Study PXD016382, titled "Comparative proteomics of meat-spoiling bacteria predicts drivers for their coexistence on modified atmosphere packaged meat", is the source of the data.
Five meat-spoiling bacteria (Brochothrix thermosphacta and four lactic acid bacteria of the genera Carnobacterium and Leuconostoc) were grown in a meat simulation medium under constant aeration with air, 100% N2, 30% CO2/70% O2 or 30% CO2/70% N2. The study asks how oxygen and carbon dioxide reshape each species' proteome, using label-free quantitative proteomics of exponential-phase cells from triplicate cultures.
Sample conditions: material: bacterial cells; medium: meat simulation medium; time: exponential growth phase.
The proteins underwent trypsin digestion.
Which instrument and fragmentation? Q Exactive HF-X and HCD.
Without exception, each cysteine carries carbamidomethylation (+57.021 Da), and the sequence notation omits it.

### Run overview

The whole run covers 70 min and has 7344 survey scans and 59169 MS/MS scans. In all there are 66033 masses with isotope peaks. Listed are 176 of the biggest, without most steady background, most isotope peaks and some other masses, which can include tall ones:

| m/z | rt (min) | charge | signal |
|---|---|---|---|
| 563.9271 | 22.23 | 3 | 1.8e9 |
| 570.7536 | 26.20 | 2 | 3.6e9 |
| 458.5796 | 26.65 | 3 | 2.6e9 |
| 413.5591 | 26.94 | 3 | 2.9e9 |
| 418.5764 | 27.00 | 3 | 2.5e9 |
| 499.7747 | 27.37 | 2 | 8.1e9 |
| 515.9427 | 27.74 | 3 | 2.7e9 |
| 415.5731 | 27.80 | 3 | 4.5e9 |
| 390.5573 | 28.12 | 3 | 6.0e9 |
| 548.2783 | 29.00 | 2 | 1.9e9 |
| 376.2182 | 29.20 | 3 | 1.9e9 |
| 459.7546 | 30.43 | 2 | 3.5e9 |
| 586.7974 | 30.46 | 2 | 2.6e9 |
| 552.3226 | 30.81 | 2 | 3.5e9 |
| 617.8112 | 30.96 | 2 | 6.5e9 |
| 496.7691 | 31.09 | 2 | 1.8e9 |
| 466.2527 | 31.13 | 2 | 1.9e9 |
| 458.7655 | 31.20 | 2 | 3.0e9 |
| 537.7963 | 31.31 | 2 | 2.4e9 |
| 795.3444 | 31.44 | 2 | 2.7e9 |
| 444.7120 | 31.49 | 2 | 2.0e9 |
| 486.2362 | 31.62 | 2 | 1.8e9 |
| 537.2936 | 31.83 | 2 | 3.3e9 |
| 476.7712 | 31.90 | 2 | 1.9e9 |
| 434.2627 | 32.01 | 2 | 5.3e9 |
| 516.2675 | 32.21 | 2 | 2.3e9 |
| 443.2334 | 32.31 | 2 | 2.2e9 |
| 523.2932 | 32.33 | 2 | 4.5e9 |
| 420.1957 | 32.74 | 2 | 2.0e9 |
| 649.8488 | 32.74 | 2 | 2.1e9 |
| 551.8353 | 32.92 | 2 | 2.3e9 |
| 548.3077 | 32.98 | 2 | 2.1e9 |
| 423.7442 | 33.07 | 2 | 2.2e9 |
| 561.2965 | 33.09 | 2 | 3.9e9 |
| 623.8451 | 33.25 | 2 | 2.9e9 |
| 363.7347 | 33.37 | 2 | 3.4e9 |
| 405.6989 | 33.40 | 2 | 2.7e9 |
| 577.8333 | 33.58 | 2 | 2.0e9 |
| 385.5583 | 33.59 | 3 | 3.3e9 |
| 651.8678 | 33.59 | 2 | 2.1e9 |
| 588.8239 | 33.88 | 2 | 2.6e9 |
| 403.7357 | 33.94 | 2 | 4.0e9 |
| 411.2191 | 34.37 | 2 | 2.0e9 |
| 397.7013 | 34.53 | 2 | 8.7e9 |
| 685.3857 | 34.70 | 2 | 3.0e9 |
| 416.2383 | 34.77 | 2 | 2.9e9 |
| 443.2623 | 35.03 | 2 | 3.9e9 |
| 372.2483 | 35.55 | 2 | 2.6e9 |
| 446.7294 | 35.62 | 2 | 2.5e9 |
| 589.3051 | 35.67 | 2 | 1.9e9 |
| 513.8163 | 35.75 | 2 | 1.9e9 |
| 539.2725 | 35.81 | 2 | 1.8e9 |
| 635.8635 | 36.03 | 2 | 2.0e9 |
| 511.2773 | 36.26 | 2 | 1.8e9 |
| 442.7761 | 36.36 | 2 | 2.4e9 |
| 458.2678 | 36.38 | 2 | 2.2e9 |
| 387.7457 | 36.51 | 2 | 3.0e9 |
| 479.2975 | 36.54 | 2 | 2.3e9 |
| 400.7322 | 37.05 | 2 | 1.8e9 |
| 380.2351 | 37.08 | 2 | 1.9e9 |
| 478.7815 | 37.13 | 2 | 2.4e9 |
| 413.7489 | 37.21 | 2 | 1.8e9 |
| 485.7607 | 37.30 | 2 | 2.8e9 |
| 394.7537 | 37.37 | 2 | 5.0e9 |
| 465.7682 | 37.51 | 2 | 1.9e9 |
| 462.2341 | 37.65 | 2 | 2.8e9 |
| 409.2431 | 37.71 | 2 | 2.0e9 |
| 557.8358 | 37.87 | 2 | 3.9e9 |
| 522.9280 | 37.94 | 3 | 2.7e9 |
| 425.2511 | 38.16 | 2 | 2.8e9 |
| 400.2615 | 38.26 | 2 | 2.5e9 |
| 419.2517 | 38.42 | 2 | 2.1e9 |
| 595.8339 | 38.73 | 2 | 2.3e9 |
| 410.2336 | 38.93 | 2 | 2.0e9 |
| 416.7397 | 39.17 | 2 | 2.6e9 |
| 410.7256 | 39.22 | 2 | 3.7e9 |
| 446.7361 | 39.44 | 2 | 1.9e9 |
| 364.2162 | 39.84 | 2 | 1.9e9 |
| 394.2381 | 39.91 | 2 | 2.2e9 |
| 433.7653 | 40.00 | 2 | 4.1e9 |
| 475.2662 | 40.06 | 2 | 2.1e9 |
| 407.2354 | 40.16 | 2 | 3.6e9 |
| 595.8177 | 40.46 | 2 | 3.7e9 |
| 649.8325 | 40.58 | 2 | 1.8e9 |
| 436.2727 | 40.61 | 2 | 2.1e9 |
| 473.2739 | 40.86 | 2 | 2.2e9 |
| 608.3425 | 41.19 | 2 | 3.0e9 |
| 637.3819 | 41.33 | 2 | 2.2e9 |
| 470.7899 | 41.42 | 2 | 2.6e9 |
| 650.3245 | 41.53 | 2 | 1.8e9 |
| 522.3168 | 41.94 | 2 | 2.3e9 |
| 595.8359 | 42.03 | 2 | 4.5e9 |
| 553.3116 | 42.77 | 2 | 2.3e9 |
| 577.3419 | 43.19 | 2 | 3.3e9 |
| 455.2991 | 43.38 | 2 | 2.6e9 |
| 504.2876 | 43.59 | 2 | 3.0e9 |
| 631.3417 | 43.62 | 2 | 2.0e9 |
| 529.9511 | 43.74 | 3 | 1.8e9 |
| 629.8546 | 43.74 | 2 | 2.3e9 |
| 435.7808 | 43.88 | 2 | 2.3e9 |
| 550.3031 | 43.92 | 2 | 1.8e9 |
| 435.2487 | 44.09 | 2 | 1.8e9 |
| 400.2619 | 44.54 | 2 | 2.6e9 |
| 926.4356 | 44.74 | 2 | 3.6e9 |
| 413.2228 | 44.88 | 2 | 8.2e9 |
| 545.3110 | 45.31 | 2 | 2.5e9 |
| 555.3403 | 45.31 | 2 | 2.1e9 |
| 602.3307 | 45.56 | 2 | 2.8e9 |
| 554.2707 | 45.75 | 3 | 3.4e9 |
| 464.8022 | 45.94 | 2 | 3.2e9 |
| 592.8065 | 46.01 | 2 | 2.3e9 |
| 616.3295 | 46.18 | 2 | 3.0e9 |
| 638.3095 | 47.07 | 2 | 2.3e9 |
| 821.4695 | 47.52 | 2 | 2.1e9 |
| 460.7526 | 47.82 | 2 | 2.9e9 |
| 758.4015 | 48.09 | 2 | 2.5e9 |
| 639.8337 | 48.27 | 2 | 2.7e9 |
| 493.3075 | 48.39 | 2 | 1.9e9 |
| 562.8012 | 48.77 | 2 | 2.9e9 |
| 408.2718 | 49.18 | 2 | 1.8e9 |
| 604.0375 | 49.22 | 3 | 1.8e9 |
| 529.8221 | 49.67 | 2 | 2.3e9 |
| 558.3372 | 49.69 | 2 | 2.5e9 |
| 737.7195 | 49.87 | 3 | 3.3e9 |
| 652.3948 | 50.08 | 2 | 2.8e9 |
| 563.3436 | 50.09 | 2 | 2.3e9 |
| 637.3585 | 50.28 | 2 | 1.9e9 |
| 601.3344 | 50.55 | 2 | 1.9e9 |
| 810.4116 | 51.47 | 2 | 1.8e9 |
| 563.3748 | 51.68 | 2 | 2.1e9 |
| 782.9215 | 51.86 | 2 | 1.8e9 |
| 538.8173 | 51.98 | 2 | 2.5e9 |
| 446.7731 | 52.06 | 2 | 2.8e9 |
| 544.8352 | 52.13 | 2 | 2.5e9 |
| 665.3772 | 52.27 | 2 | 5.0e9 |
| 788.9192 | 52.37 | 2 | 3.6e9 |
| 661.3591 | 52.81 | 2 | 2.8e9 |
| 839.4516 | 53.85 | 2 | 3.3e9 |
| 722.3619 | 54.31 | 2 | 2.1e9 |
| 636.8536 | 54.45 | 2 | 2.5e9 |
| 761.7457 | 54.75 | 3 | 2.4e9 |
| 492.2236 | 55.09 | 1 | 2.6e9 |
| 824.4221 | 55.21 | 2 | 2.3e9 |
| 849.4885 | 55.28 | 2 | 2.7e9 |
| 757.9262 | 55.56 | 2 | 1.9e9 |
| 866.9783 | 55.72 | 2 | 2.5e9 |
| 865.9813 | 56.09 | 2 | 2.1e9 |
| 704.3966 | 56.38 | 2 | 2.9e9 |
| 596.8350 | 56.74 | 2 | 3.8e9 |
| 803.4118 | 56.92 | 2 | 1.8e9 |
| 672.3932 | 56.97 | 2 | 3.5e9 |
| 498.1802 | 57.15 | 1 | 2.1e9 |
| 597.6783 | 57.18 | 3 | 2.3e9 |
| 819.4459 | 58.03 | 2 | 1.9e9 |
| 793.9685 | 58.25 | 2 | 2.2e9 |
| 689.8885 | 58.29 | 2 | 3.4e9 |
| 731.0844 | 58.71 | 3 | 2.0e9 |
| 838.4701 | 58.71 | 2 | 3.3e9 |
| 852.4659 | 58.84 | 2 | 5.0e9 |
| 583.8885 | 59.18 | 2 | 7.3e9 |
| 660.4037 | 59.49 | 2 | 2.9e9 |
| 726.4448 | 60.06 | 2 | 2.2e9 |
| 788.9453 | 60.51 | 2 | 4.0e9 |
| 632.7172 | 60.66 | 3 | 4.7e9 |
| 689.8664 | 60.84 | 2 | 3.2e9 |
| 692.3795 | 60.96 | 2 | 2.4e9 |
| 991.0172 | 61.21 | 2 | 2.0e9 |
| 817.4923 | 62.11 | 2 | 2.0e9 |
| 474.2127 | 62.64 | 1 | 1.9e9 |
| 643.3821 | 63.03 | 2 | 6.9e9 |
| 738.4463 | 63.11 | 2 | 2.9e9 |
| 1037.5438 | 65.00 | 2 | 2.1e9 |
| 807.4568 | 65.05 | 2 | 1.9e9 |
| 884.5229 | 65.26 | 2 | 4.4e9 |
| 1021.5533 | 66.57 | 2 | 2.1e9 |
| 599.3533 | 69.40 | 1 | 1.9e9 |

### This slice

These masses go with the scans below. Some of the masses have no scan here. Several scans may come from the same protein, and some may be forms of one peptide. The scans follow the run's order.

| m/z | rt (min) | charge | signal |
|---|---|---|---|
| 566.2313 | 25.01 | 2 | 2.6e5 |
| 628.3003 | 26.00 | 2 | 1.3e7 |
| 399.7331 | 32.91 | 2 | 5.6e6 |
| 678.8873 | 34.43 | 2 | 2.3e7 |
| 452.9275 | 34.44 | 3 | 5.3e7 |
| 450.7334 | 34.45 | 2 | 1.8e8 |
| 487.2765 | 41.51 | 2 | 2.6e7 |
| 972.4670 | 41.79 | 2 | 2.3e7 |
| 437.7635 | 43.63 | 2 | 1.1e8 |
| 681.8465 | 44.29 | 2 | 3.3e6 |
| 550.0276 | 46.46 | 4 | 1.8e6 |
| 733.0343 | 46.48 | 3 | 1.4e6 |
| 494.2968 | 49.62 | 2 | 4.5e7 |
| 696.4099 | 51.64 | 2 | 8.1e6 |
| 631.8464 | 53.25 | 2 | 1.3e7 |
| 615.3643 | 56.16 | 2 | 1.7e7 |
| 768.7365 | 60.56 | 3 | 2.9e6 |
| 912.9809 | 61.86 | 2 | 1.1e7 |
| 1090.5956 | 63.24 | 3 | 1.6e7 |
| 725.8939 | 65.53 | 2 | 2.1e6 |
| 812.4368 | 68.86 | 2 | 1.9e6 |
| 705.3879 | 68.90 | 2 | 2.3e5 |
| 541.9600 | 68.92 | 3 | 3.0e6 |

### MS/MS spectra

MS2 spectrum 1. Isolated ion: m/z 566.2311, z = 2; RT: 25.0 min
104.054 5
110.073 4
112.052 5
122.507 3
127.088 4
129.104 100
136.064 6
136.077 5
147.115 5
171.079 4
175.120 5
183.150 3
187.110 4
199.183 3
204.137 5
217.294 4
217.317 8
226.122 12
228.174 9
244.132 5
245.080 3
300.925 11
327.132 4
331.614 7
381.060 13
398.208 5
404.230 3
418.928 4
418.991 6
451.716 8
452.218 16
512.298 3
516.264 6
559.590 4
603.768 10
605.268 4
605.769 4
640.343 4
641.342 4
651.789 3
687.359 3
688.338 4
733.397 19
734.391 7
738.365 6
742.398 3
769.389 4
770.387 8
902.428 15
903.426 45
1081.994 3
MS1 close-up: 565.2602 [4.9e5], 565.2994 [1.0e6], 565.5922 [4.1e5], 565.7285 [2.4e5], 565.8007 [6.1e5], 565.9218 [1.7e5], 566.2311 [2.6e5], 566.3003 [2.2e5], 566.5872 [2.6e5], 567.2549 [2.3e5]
Best hit: unidentified

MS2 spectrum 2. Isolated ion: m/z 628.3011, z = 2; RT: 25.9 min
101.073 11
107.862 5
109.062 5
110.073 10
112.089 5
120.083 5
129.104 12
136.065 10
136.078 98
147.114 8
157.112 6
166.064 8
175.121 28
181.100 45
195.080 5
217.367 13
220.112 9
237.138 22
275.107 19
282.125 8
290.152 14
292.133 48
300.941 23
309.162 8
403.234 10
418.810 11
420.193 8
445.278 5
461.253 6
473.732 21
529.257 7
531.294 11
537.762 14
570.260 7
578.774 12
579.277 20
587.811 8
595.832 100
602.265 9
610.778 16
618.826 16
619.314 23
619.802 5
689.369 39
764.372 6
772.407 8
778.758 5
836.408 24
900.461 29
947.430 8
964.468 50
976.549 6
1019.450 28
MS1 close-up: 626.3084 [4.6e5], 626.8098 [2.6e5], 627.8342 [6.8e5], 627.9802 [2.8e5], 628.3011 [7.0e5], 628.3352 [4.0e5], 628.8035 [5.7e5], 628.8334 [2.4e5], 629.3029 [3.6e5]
Best hit: YQQM(+15.99)GTQIDR (prob. 0.99)
From: Toxic anion resistance protein (yaaN, A0A1D2LUV1)
Fragment matches:
y1+	175.121
y2+	290.152
y3+	403.234
y4+	531.294
y6+	689.369
y7+	836.408
y8+	964.468
b2+	292.133
b3+	420.193
y1-H2O+	157.112
y7-CH4SO+	772.407
y8-CH4SO+	900.461
y8-NH3+	947.430
y8-H2O++	473.732
y9-H2O++	537.762
b2-NH3+	275.107
imm. Q	101.073
imm. R-NH3	112.089
imm. Y	136.078

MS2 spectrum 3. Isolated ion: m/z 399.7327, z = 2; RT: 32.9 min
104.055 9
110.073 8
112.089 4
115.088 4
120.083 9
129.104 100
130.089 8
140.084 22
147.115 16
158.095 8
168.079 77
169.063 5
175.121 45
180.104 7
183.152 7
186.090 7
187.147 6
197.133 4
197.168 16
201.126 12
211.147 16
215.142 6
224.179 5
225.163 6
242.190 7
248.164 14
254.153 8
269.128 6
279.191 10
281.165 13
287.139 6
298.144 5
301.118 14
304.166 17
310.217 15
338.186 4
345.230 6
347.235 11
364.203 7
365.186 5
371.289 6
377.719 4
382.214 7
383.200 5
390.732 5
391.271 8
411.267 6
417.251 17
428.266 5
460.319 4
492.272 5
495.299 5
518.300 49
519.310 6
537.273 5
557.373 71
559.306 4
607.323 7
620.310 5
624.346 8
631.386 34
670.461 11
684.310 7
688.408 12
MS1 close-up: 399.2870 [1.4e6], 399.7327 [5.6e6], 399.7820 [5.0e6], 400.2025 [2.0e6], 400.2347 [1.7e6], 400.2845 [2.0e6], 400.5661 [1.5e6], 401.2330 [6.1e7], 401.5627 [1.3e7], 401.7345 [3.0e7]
Best hit: no peptide assigned

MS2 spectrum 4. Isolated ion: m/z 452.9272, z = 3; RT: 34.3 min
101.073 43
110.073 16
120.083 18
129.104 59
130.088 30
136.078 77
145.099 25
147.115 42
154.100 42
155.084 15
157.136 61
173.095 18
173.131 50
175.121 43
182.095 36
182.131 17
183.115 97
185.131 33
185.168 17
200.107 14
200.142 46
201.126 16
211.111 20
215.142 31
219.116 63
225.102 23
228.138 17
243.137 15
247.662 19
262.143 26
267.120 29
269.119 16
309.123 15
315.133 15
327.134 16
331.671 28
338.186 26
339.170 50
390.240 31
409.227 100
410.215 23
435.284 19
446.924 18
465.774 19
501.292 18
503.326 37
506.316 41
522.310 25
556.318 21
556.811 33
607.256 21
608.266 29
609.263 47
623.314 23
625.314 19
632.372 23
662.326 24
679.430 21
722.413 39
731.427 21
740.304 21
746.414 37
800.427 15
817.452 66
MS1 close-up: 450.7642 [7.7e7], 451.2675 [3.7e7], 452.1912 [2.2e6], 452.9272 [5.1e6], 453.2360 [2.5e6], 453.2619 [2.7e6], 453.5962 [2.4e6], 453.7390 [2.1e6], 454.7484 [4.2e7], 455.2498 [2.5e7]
Best hit: QVQAIANEIKDK (prob. 0.99)
From: Ribosomal silencing factor RsfS (rsfS, A0A2X0QDF1)
Fragment matches:
y1+	147.115
y2+	262.143
y3+	390.240
y4+	503.326
y5+	632.372
y6+	746.414
y7+	817.452
y7++	409.227
y8++	465.774
y9++	501.292
b2+	228.138
y1-H2O+	129.104
y1-NH3+	130.088
y7-NH3+	800.427
y10-H2O++	556.318
y10-NH3++	556.811
b2-NH3+	211.111
b3-H2O+	338.186
b3-NH3+	339.170
b5-H2O+	522.310
a1+	101.073
a2+	200.142
precursor-H2O+++	446.924
int(ANE)	315.133

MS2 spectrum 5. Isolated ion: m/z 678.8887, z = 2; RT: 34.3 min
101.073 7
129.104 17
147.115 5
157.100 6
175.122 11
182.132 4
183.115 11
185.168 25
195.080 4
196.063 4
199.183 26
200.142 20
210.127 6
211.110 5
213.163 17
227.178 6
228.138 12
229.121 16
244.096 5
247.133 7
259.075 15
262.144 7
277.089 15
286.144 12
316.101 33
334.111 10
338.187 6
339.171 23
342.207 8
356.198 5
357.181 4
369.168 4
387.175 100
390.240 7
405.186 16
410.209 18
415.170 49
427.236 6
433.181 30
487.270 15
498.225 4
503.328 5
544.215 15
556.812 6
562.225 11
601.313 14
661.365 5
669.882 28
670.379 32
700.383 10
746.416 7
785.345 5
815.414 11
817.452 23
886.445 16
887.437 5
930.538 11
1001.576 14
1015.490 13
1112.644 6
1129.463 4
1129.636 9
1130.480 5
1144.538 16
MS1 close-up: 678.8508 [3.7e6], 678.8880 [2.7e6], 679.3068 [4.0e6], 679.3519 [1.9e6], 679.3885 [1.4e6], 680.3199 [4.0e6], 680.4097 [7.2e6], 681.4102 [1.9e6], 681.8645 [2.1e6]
The same neutral mass as scan 4, in a different charge state and at about the same time. The peaks in common include that scan's b2+, y1+, y2+, y3+, y4+, y6+ and y7+.
Best hit: QVQAIANEIKDK (prob. 0.99)
From: Ribosomal silencing factor RsfS (rsfS, A0A2X0QDF1)
Fragment matches:
y1+	147.115
y2+	262.144
y3+	390.240
y4+	503.328
y6+	746.416
y7+	817.452
y8+	930.538
y9+	1001.576
y10+	1129.636
b2+	228.138
b3+	356.198
b4+	427.236
y1-H2O+	129.104
y10-NH3++	556.812
b2-H2O+	210.127
b2-NH3+	211.110
b3-H2O+	338.187
b3-NH3+	339.171
b4-NH3+	410.209
a1+	101.073
a2+	200.142
precursor-H2O++	669.882
precursor-NH3++	670.379
int(NEI)	357.181

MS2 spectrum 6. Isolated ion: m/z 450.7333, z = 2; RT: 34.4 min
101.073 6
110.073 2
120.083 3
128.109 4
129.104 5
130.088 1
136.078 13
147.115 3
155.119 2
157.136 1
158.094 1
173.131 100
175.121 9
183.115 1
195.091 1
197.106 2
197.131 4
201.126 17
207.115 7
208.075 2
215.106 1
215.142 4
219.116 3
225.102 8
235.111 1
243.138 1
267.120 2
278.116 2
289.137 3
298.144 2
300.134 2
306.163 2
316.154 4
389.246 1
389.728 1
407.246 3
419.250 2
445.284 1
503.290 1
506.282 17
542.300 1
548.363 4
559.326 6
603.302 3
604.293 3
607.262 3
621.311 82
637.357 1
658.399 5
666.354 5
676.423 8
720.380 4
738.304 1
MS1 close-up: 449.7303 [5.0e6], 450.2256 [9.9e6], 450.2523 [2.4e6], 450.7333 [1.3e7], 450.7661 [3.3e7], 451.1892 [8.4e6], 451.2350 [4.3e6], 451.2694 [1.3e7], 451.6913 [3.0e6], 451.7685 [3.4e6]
Best hit: AYYNLEK (prob. 0.60)
From: Ribosomal silencing factor RsfS (rsfS, A0A2X0QDF1), if the peptide is right
Fragment matches:
y1+	147.115
y3+	389.246
y4+	503.290
y5+	666.354
b2+	235.111
y1-H2O+	129.104
y1-NH3+	130.088
a2+	207.115
imm. Y	136.078

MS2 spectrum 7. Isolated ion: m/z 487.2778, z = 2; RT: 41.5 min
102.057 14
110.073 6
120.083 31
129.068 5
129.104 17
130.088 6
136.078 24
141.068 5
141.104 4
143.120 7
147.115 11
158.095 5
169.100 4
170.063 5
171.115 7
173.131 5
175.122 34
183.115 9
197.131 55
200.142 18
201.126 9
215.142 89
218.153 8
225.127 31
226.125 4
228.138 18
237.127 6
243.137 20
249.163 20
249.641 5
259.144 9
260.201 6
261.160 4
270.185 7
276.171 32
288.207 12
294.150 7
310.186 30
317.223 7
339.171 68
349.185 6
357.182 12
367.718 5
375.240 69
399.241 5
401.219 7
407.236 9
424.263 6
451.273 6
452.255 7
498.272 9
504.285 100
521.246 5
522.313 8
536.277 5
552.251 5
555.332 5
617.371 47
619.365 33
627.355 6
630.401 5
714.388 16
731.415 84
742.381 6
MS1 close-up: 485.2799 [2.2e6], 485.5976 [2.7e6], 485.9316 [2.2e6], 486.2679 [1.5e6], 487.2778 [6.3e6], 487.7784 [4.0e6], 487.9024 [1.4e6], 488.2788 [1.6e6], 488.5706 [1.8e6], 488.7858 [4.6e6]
Best hit: ELNLEVTR (prob. 0.99)
From: Inositol monophosphatase (CNY62_02310, A0A1D2K4R8)
Fragment matches:
y1+	175.122
y2+	276.171
y3+	375.240
y4+	504.285
y5+	617.371
y6+	731.415
b2+	243.137
b3+	357.182
y1-NH3+	158.095
y2-NH3+	259.144
y6-NH3+	714.388
b2-H2O+	225.127
b3-H2O+	339.171
b4-H2O+	452.255
a1+	102.057
a2+	215.142
int(VT-CO)	173.131
int(VT-H2O)	183.115
int(LN-CO)	200.142
int(VT)	201.126
int(LN)	228.138

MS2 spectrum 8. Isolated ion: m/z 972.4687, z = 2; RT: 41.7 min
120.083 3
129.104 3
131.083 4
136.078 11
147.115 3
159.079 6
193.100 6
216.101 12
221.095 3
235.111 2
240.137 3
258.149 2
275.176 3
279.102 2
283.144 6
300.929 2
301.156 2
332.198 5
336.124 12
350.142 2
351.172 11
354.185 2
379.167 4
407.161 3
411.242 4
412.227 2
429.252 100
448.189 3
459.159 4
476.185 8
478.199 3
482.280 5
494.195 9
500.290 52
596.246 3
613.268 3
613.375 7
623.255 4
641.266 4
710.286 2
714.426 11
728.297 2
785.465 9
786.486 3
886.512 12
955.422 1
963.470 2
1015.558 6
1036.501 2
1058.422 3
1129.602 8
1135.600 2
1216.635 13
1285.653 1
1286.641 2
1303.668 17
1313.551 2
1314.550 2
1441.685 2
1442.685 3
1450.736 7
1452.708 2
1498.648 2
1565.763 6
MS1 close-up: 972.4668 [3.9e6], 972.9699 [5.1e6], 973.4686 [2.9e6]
Best hit: SAGYDFSSNETATIAPGQK (prob. 0.99)
From: dUTP diphosphatase (dut, A0A1D2K4F2)
Fragment matches:
y1+	147.115
y2+	275.176
y3+	332.198
y4+	429.252
y5+	500.290
y6+	613.375
y7+	714.426
y8+	785.465
y9+	886.512
y10+	1015.558
y11+	1129.602
y12+	1216.635
y13+	1303.668
y14+	1450.736
y15+	1565.763
b2+	159.079
b3+	216.101
b4+	379.167
b5+	494.195
b6+	641.266
b7+	728.297
b10+	1058.422
y1-H2O+	129.104
y2-NH3+	258.149
y4-H2O+	411.242
y4-NH3+	412.227
y13-H2O+	1285.653
y13-NH3+	1286.641
b5-H2O+	476.185
b6-H2O+	623.255
b7-H2O+	710.286
b13-H2O+	1313.551
b15-NH3+	1498.648
a2+	131.083
a4+	351.172
a6+	613.268
precursor-H2O++	963.470
int(GY-CO)	193.100
int(GY)	221.095
int(FS)	235.111
int(YD)	279.102
int(PGQ)	283.144
int(GYD)	336.124
int(DFS)	350.142
int(APGQ)	354.185
int(AGYD)	407.161
imm. F	120.083
imm. Y	136.078
b13-H2O+ isotope	1314.550

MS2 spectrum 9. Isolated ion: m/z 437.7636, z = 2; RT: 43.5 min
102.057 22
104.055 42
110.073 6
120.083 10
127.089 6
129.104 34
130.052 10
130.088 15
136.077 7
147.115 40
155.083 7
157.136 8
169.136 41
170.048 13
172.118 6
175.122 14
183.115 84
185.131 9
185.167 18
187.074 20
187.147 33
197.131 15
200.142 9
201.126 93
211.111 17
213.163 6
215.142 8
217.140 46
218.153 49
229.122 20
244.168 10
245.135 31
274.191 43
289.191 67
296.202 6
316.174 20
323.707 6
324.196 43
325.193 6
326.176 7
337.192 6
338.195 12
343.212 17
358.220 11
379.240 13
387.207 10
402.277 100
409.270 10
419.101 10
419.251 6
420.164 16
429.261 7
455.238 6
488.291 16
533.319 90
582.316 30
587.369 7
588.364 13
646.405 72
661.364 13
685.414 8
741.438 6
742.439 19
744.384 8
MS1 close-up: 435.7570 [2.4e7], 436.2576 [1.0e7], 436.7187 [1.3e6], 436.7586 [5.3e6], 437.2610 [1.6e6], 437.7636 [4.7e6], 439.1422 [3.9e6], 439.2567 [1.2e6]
Best hit: EVLMLAAK (prob. 0.99)
From: Ribosomal silencing factor RsfS (rsfS, A0A2X0QDF1)
Fragment matches:
y1+	147.115
y2+	218.153
y3+	289.191
y4+	402.277
y5+	533.319
y6+	646.405
y6++	323.707
b2+	229.122
y1-H2O+	129.104
y1-NH3+	130.088
y2-H2O+	200.142
b2-H2O+	211.111
b3-H2O+	324.196
b4-H2O+	455.238
a1+	102.057
a2+	201.126
int(LA-CO)	157.136
int(LA)	185.131
int(VL-CO)	185.167
int(VL)	213.163
int(LM-CO)	217.140
int(LM)	245.135
int(MLA)	316.174
int(LML)	358.220
int(LMLA)	429.261
imm. M	104.055

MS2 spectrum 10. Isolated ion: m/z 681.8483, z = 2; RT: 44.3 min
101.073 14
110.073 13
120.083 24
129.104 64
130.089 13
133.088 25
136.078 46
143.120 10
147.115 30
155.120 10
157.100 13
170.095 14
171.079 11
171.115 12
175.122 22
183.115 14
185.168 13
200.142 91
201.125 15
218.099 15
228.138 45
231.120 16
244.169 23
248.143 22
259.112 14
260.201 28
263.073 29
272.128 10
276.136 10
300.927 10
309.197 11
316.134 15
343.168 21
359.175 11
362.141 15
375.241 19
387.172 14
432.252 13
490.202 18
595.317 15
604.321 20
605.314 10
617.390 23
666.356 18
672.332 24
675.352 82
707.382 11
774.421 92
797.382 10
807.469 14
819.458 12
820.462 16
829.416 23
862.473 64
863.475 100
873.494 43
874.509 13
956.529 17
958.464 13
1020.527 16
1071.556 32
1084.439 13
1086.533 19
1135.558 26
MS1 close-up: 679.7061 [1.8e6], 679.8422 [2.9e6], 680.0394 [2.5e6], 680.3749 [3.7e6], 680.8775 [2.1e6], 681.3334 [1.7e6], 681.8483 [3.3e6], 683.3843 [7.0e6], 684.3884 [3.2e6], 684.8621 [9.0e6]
Best hit: NLDM(+15.99)VVANDISR (prob. 0.99)
From: Coenzyme A biosynthesis bifunctional protein CoaBC (coaBC, A0A2X0R907)
Fragment matches:
y1+	175.122
y3+	375.241
y6+	675.352
y7+	774.421
y8+	873.494
y9+	1020.527
y10+	1135.558
b2+	228.138
b3+	343.168
b4+	490.202
y9-CH4SO+	956.529
y10-CH4SO+	1071.556
a2+	200.142
int(DM(+15.99)V)	362.141

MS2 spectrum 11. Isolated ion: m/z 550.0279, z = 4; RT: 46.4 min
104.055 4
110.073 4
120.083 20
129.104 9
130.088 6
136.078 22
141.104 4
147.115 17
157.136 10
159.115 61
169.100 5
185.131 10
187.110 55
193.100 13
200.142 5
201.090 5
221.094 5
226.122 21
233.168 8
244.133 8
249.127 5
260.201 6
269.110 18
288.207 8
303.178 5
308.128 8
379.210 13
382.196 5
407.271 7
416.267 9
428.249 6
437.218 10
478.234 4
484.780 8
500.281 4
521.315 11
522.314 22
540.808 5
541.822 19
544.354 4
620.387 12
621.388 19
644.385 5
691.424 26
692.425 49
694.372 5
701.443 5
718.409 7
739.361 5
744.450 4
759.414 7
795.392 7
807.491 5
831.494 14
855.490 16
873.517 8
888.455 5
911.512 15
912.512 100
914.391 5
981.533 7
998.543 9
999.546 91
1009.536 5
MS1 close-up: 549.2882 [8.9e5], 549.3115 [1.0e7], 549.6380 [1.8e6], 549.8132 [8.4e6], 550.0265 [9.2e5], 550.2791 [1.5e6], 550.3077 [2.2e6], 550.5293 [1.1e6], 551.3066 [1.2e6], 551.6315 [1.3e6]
Best hit: IAEFFPTHQLVAEEDDAHK (prob. 0.60)
From: Inositol monophosphatase (CNY62_02310, A0A1D2K4R8), if the peptide is right
Fragment matches:
y1+	147.115
y8+	914.391
y14++	795.392
b2+	185.131
y1-NH3+	130.088
a2+	157.136
imm. H	110.073
imm. F	120.083

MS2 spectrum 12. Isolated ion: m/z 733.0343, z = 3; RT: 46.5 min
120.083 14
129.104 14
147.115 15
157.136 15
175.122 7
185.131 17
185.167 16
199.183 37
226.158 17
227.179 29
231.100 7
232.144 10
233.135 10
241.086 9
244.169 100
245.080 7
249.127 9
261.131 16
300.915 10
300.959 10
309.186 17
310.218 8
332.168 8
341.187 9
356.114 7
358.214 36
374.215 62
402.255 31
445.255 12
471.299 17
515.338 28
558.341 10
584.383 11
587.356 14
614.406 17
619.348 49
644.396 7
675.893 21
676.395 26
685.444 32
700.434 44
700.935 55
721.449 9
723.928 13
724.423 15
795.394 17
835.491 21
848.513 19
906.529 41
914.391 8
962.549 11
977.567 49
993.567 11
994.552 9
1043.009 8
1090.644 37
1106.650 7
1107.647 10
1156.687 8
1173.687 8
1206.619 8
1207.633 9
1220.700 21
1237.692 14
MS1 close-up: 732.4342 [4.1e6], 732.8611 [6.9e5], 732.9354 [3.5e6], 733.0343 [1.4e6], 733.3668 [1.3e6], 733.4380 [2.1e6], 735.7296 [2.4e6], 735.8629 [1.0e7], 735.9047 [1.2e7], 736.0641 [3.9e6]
Best hit: IAEFFPTHQLVAEEDDAHK (prob. 0.60)
From: Inositol monophosphatase (CNY62_02310, A0A1D2K4R8), if the peptide is right
Fragment matches:
y1+	147.115
y8+	914.391
y14++	795.394
b2+	185.131
a2+	157.136
imm. F	120.083

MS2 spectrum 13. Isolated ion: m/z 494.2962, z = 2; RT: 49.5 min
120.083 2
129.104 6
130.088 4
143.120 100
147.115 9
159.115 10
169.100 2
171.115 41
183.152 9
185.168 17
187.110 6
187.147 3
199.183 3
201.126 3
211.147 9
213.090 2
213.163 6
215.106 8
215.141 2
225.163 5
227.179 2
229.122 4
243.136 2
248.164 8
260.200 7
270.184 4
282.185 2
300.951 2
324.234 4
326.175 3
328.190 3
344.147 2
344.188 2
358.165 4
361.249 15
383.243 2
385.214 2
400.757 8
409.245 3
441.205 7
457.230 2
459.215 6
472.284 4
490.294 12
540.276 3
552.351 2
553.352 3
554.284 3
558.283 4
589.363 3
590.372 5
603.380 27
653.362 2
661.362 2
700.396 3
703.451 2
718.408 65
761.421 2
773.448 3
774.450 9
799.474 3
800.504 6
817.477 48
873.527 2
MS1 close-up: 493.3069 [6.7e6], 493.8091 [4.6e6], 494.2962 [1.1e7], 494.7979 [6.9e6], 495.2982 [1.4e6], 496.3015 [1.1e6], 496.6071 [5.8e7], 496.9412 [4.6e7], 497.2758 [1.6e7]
Best hit: GLVDIETLK (prob. 0.99)
From: Toxic anion resistance protein (yaaN, A0A1D2LUV1)
Fragment matches:
y1+	147.115
y2+	260.200
y3+	361.249
y4+	490.294
y5+	603.380
y6+	718.408
y7+	817.477
y7++	409.245
b2+	171.115
b3+	270.184
b4+	385.214
y1-H2O+	129.104
y1-NH3+	130.088
y4-H2O+	472.284
y6-H2O+	700.396
y7-H2O+	799.474
a2+	143.120
int(LV-CO)	185.168
int(VD-CO)	187.110
int(TL-CO)	187.147
int(DI-CO)	201.126
int(LV)	213.163
int(VD)	215.106
int(TL)	215.141
int(DI)	229.122
int(IE)	243.136
int(IET-H2O)	326.175
int(LVD)	328.190
int(IET)	344.188
int(DIE)	358.165
int(DIET)	459.215

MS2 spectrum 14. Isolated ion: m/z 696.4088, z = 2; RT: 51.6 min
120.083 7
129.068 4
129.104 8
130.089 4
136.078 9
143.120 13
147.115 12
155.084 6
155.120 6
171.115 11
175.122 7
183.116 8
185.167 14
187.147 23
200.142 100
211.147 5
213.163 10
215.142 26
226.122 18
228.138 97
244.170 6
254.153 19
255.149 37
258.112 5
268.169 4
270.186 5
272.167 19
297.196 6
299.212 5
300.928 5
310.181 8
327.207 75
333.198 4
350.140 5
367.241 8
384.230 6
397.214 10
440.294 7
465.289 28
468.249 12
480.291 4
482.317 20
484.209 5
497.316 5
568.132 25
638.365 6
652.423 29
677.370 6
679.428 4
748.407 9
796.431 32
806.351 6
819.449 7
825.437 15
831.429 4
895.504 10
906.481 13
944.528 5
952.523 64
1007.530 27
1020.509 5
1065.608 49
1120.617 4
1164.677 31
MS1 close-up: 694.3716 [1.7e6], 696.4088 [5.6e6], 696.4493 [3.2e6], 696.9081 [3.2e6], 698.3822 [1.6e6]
Best hit: NIVLGVTGGIASYK (prob. 0.99)
From: Coenzyme A biosynthesis bifunctional protein CoaBC (coaBC, A0A2X0R907)
Fragment matches:
y1+	147.115
y2+	310.181
y3+	397.214
y4+	468.249
y6+	638.365
y8+	796.431
y9+	895.504
y10+	952.523
y11+	1065.608
y12+	1164.677
b2+	228.138
b3+	327.207
b4+	440.294
b5+	497.316
y1-H2O+	129.104
y1-NH3+	130.089
y7-H2O+	677.370
b5-NH3+	480.291
b7-H2O+	679.428
a2+	200.142
a3+	299.212
int(LG-CO)	143.120
int(LG)	171.115
int(IV-CO)	185.167
int(IV)	213.163
int(VLG)	270.186
imm. Y	136.078

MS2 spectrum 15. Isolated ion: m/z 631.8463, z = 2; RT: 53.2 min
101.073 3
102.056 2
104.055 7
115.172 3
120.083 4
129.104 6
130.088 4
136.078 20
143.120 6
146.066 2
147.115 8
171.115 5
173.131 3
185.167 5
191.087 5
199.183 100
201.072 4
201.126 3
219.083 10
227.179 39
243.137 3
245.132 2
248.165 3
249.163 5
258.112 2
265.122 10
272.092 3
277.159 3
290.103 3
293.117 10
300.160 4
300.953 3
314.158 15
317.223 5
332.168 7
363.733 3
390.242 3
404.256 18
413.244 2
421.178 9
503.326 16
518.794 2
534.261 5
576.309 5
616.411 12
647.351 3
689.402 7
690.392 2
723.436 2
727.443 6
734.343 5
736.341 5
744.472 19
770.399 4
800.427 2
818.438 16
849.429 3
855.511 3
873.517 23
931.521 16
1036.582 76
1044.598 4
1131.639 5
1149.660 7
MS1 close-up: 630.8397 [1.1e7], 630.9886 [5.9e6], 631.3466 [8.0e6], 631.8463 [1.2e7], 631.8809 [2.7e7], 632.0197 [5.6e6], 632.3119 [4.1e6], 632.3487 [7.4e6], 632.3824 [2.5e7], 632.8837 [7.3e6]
Best hit: MSILELNDVTK (prob. 0.99)
From: Putative hemin import ATP-binding protein HrtA (bceA, A0A1D2KUT7)
Fragment matches:
y1+	147.115
y2+	248.165
y5+	576.309
y6+	689.402
y7+	818.438
y8+	931.521
y9+	1044.598
y10+	1131.639
b2+	219.083
b3+	332.168
y1-H2O+	129.104
y1-NH3+	130.088
y7-H2O+	800.427
b2-H2O+	201.072
b3-H2O+	314.158
a2+	191.087
imm. E	102.056
imm. M	104.055
Likely also present: IIYEQIVSGLK, 2+, precursor 631.88. Ions: b2+ 227.179, y3+ 317.223, b3+ 390.242, y4+ 404.256, y5+ 503.326, y6+ 616.411, b5+ 647.351, y7+ 744.472, y8+ 873.517, y9+ 1036.582

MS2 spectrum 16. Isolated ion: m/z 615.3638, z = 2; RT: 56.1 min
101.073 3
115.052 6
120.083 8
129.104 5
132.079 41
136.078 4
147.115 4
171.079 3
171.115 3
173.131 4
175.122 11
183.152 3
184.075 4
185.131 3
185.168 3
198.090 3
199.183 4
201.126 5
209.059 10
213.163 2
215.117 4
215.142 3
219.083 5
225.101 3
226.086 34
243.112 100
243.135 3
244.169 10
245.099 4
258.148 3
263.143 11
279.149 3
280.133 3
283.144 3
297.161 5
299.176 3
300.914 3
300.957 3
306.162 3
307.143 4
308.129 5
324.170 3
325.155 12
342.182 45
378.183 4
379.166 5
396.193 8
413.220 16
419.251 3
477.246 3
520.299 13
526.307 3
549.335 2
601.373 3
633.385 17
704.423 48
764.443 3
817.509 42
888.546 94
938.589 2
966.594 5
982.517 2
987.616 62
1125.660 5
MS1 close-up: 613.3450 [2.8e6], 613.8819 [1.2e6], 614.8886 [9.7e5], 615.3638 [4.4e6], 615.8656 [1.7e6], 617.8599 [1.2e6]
Best hit: NQVAIALTLMR (prob. 0.99)
From: Toxic anion resistance protein (yaaN, A0A1D2LUV1)
Fragment matches:
y1+	175.122
y2+	306.162
y3+	419.251
y4+	520.299
y5+	633.385
y6+	704.423
y7+	817.509
y8+	888.546
y9+	987.616
b2+	243.112
b3+	342.182
b4+	413.220
b5+	526.307
y10-H2O++	549.335
b2-H2O+	225.101
b2-NH3+	226.086
b3-H2O+	324.170
b3-NH3+	325.155
b4-NH3+	396.193
a2+	215.117
int(VA)	171.115
int(AI)	185.131
int(LT)	215.142
int(QVA)	299.176
imm. Q	101.073

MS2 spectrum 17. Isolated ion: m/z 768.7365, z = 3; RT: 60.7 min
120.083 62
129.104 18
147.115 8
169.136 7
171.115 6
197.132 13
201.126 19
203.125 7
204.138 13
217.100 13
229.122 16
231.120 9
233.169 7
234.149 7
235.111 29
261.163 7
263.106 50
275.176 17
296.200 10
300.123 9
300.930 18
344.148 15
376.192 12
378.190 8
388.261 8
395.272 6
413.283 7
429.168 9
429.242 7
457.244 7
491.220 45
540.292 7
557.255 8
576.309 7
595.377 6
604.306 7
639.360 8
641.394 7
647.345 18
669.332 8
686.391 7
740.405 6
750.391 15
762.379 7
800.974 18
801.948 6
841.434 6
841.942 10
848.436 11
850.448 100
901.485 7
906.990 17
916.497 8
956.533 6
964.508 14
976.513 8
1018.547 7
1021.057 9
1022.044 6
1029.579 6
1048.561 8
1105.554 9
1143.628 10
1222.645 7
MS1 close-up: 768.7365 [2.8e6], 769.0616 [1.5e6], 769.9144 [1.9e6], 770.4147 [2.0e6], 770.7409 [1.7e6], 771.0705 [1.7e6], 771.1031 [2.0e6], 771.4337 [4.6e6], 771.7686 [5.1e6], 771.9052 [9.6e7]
Best hit: not identified

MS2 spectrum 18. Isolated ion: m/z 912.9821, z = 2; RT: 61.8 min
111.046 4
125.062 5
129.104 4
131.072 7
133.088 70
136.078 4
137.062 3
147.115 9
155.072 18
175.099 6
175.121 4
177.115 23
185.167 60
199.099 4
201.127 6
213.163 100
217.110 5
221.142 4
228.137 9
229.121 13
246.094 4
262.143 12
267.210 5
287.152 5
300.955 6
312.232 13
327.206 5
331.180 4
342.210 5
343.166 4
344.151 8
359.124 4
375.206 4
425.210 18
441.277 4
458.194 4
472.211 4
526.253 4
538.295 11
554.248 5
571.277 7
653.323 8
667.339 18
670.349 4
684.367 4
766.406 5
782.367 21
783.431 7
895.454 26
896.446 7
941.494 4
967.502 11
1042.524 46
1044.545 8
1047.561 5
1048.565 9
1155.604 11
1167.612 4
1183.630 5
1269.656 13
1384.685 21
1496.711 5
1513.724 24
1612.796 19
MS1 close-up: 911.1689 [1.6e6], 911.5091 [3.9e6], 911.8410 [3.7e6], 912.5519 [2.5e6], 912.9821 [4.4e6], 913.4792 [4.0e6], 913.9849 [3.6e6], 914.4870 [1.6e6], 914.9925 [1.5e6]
Best hit: VLVEDNLFLDELYDK (prob. 0.99)
From: Toxic anion resistance protein (yaaN, A0A1D2LUV1)
Fragment matches:
y1+	147.115
y2+	262.143
y3+	425.210
y4+	538.295
y5+	667.339
y6+	782.367
y7+	895.454
y8+	1042.524
y9+	1155.604
y10+	1269.656
y11+	1384.685
y12+	1513.724
y13+	1612.796
b2+	213.163
b3+	312.232
b4+	441.277
b6+	670.349
b7+	783.431
y1-H2O+	129.104
y12-NH3+	1496.711
b6-NH3+	653.323
b7-NH3+	766.406
a2+	185.167
int(VE-CO)	201.127
int(NL)	228.137
int(VE)	229.121
int(LVE)	342.210
int(DNL)	343.166
int(VED)	344.151
int(EDN)	359.124
int(NLF)	375.206
int(VEDN)	458.194
int(EDNL)	472.211
imm. Y	136.078

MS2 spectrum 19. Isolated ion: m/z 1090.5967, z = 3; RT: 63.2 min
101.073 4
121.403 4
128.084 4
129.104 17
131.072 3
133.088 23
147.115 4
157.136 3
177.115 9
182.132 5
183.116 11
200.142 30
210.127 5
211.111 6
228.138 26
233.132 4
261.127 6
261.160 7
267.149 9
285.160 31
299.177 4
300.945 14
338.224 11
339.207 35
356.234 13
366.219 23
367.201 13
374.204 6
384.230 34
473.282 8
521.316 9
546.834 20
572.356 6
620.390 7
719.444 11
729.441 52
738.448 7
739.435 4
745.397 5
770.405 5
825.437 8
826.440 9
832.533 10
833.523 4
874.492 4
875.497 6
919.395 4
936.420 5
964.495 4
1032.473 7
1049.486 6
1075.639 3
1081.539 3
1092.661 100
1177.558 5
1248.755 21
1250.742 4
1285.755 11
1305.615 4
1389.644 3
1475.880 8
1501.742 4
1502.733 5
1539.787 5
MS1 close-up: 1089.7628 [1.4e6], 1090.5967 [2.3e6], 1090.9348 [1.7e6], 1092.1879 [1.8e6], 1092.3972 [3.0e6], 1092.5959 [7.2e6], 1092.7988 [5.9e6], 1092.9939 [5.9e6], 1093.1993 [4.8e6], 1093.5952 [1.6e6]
Best hit: unknown

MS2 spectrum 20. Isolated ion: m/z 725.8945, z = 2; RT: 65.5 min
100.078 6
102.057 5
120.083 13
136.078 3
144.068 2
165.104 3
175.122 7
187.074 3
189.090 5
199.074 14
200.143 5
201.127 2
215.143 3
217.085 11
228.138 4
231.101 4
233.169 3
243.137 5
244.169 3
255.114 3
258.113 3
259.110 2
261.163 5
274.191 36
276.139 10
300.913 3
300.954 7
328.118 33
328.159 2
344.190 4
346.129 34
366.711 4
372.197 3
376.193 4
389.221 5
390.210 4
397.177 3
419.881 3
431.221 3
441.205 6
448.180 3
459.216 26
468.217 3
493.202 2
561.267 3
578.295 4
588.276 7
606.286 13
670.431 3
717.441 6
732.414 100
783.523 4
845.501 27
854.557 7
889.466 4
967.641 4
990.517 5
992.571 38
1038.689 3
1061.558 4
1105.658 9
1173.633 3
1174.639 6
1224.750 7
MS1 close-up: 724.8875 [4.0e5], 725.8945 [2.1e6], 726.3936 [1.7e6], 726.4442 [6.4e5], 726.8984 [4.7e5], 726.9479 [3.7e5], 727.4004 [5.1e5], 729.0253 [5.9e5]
Best hit: DTELFIPFVDVR (prob. 0.99)
From: Uncharacterized protein (CNY62_02500, A0A1D2K9B9)
Fragment matches:
y1+	175.122
y2+	274.191
y3+	389.221
y6+	732.414
y6++	366.711
y7+	845.501
y8+	992.571
y9+	1105.658
b2+	217.085
b3+	346.129
b4+	459.216
b5+	606.286
y3-NH3+	372.197
b2-H2O+	199.074
b3-H2O+	328.118
b4-H2O+	441.205
b5-H2O+	588.276
a2+	189.090
a4+	431.221
a5+	578.295
int(EL-CO)	215.143
int(TE)	231.101
int(LF-CO)	233.169
int(EL)	243.137
int(LF)	261.163
int(ELF)	390.210
imm. E	102.057
imm. F	120.083

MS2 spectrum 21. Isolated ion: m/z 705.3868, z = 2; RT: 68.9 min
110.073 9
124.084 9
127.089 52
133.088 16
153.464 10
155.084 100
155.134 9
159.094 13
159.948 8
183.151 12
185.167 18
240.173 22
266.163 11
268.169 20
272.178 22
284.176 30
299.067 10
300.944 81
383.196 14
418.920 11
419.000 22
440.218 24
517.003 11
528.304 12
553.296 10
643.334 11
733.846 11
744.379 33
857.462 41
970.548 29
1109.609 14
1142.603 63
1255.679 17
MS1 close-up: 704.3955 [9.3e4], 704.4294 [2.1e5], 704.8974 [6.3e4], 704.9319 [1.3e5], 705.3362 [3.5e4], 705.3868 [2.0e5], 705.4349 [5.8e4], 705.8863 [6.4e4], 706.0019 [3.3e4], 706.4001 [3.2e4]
Best hit: GPIGDIITDLMHK (prob. 0.99)
From: Toxic anion resistance protein (yaaN, A0A1D2LUV1)
Fragment matches:
y2+	284.176
y4+	528.304
y5+	643.334
y6+	744.379
y7+	857.462
y8+	970.548
y10+	1142.603
y11+	1255.679
b2+	155.084
b3+	268.169
b5+	440.218
b6+	553.296
y2-H2O+	266.163
a2+	127.089
a3+	240.173
int(PIGD)	383.196
imm. H	110.073

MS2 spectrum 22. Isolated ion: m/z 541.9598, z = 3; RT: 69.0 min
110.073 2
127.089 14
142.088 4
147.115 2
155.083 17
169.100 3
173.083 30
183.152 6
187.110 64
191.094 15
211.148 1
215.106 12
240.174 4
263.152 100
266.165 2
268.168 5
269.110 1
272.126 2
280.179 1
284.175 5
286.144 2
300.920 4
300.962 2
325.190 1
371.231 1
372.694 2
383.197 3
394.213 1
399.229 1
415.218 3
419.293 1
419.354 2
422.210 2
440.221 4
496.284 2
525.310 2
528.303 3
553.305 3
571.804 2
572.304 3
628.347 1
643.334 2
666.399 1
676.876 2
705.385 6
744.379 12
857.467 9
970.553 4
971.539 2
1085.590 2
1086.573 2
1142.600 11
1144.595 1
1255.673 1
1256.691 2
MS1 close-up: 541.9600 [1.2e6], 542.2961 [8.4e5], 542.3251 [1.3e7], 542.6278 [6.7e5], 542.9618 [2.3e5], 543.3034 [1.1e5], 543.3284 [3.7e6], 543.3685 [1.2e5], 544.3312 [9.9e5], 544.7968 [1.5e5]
Compared with scan 21, the neutral mass is about 214.10 Da heavier. The two peak together, so the shorter may have broken off the longer in the ion source. The peaks in common include that scan's y2+, y4+, y5+, y6+, y7+, y8+ and y10+.
Best hit: DVGPIGDIITDLMHK (prob. 0.99)
From: Toxic anion resistance protein (yaaN, A0A1D2LUV1)
Fragment matches:
y1+	147.115
y2+	284.175
y3+	415.218
y4+	528.303
y5+	643.334
y6+	744.379
y6++	372.694
y7+	857.467
y8+	970.553
y9+	1085.590
y10+	1142.600
y10++	571.804
y11++	628.347
y12++	676.876
y13++	705.385
b2+	215.106
b3+	272.126
y2-H2O+	266.165
a2+	187.110
int(GPI)	268.168
int(IGD)	286.144
int(GPIG)	325.190
int(PIGD)	383.197
int(IGDI)	399.229
int(PIGDI)	496.284
imm. H	110.073
y10++ isotope	572.304

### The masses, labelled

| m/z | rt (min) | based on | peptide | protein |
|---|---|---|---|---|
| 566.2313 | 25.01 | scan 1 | not assigned | - |
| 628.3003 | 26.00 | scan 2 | YQQM(+15.99)GTQIDR | yaaN |
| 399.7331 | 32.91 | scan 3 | not assigned | - |
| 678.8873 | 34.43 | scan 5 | QVQAIANEIKDK | rsfS |
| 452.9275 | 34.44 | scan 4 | QVQAIANEIKDK | rsfS |
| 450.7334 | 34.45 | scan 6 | AYYNLEK (uncertain) | rsfS, if the peptide is right |
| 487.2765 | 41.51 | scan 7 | ELNLEVTR | Inositol monophosphatase (A0A1D2K4R8) |
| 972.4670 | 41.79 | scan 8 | SAGYDFSSNETATIAPGQK | dut |
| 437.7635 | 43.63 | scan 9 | EVLMLAAK | rsfS |
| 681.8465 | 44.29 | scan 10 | NLDM(+15.99)VVANDISR | coaBC |
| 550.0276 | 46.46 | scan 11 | IAEFFPTHQLVAEEDDAHK (uncertain) | Inositol monophosphatase (A0A1D2K4R8), if the peptide is right |
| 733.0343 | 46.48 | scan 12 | IAEFFPTHQLVAEEDDAHK (uncertain) | Inositol monophosphatase (A0A1D2K4R8), if the peptide is right |
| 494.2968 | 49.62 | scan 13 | GLVDIETLK | yaaN |
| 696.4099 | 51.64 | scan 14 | NIVLGVTGGIASYK | coaBC |
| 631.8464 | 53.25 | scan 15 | MSILELNDVTK | bceA |
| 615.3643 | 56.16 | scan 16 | NQVAIALTLMR | yaaN |
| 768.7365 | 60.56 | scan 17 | not assigned | - |
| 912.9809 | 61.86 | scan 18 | VLVEDNLFLDELYDK | yaaN |
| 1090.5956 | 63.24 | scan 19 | not assigned | - |
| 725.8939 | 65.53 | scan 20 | DTELFIPFVDVR | Uncharacterized protein (A0A1D2K9B9) |
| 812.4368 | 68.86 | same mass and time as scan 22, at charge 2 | DVGPIGDIITDLMHK | yaaN |
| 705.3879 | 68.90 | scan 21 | GPIGDIITDLMHK | yaaN |
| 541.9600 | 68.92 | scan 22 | DVGPIGDIITDLMHK | yaaN |

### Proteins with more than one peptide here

- Scans 2, 13, 16, 18, 21 and 22: 6 peptides of Toxic anion resistance protein (yaaN, A0A1D2LUV1). These scans cover residues 99-113, 147-156, 167-181, 285-295 and 335-343 of its 389 residues.
- Scans 4, 5 and 9: 2 peptides of Ribosomal silencing factor RsfS (rsfS, A0A2X0QDF1). These scans cover residues 6-13 and 48-59 of its 118 residues. Scan 6 may belong here too.
- Scans 10 and 14: 2 peptides of Coenzyme A biosynthesis bifunctional protein CoaBC (coaBC, A0A2X0R907). These scans cover residues 5-18 and 342-353 of its 401 residues.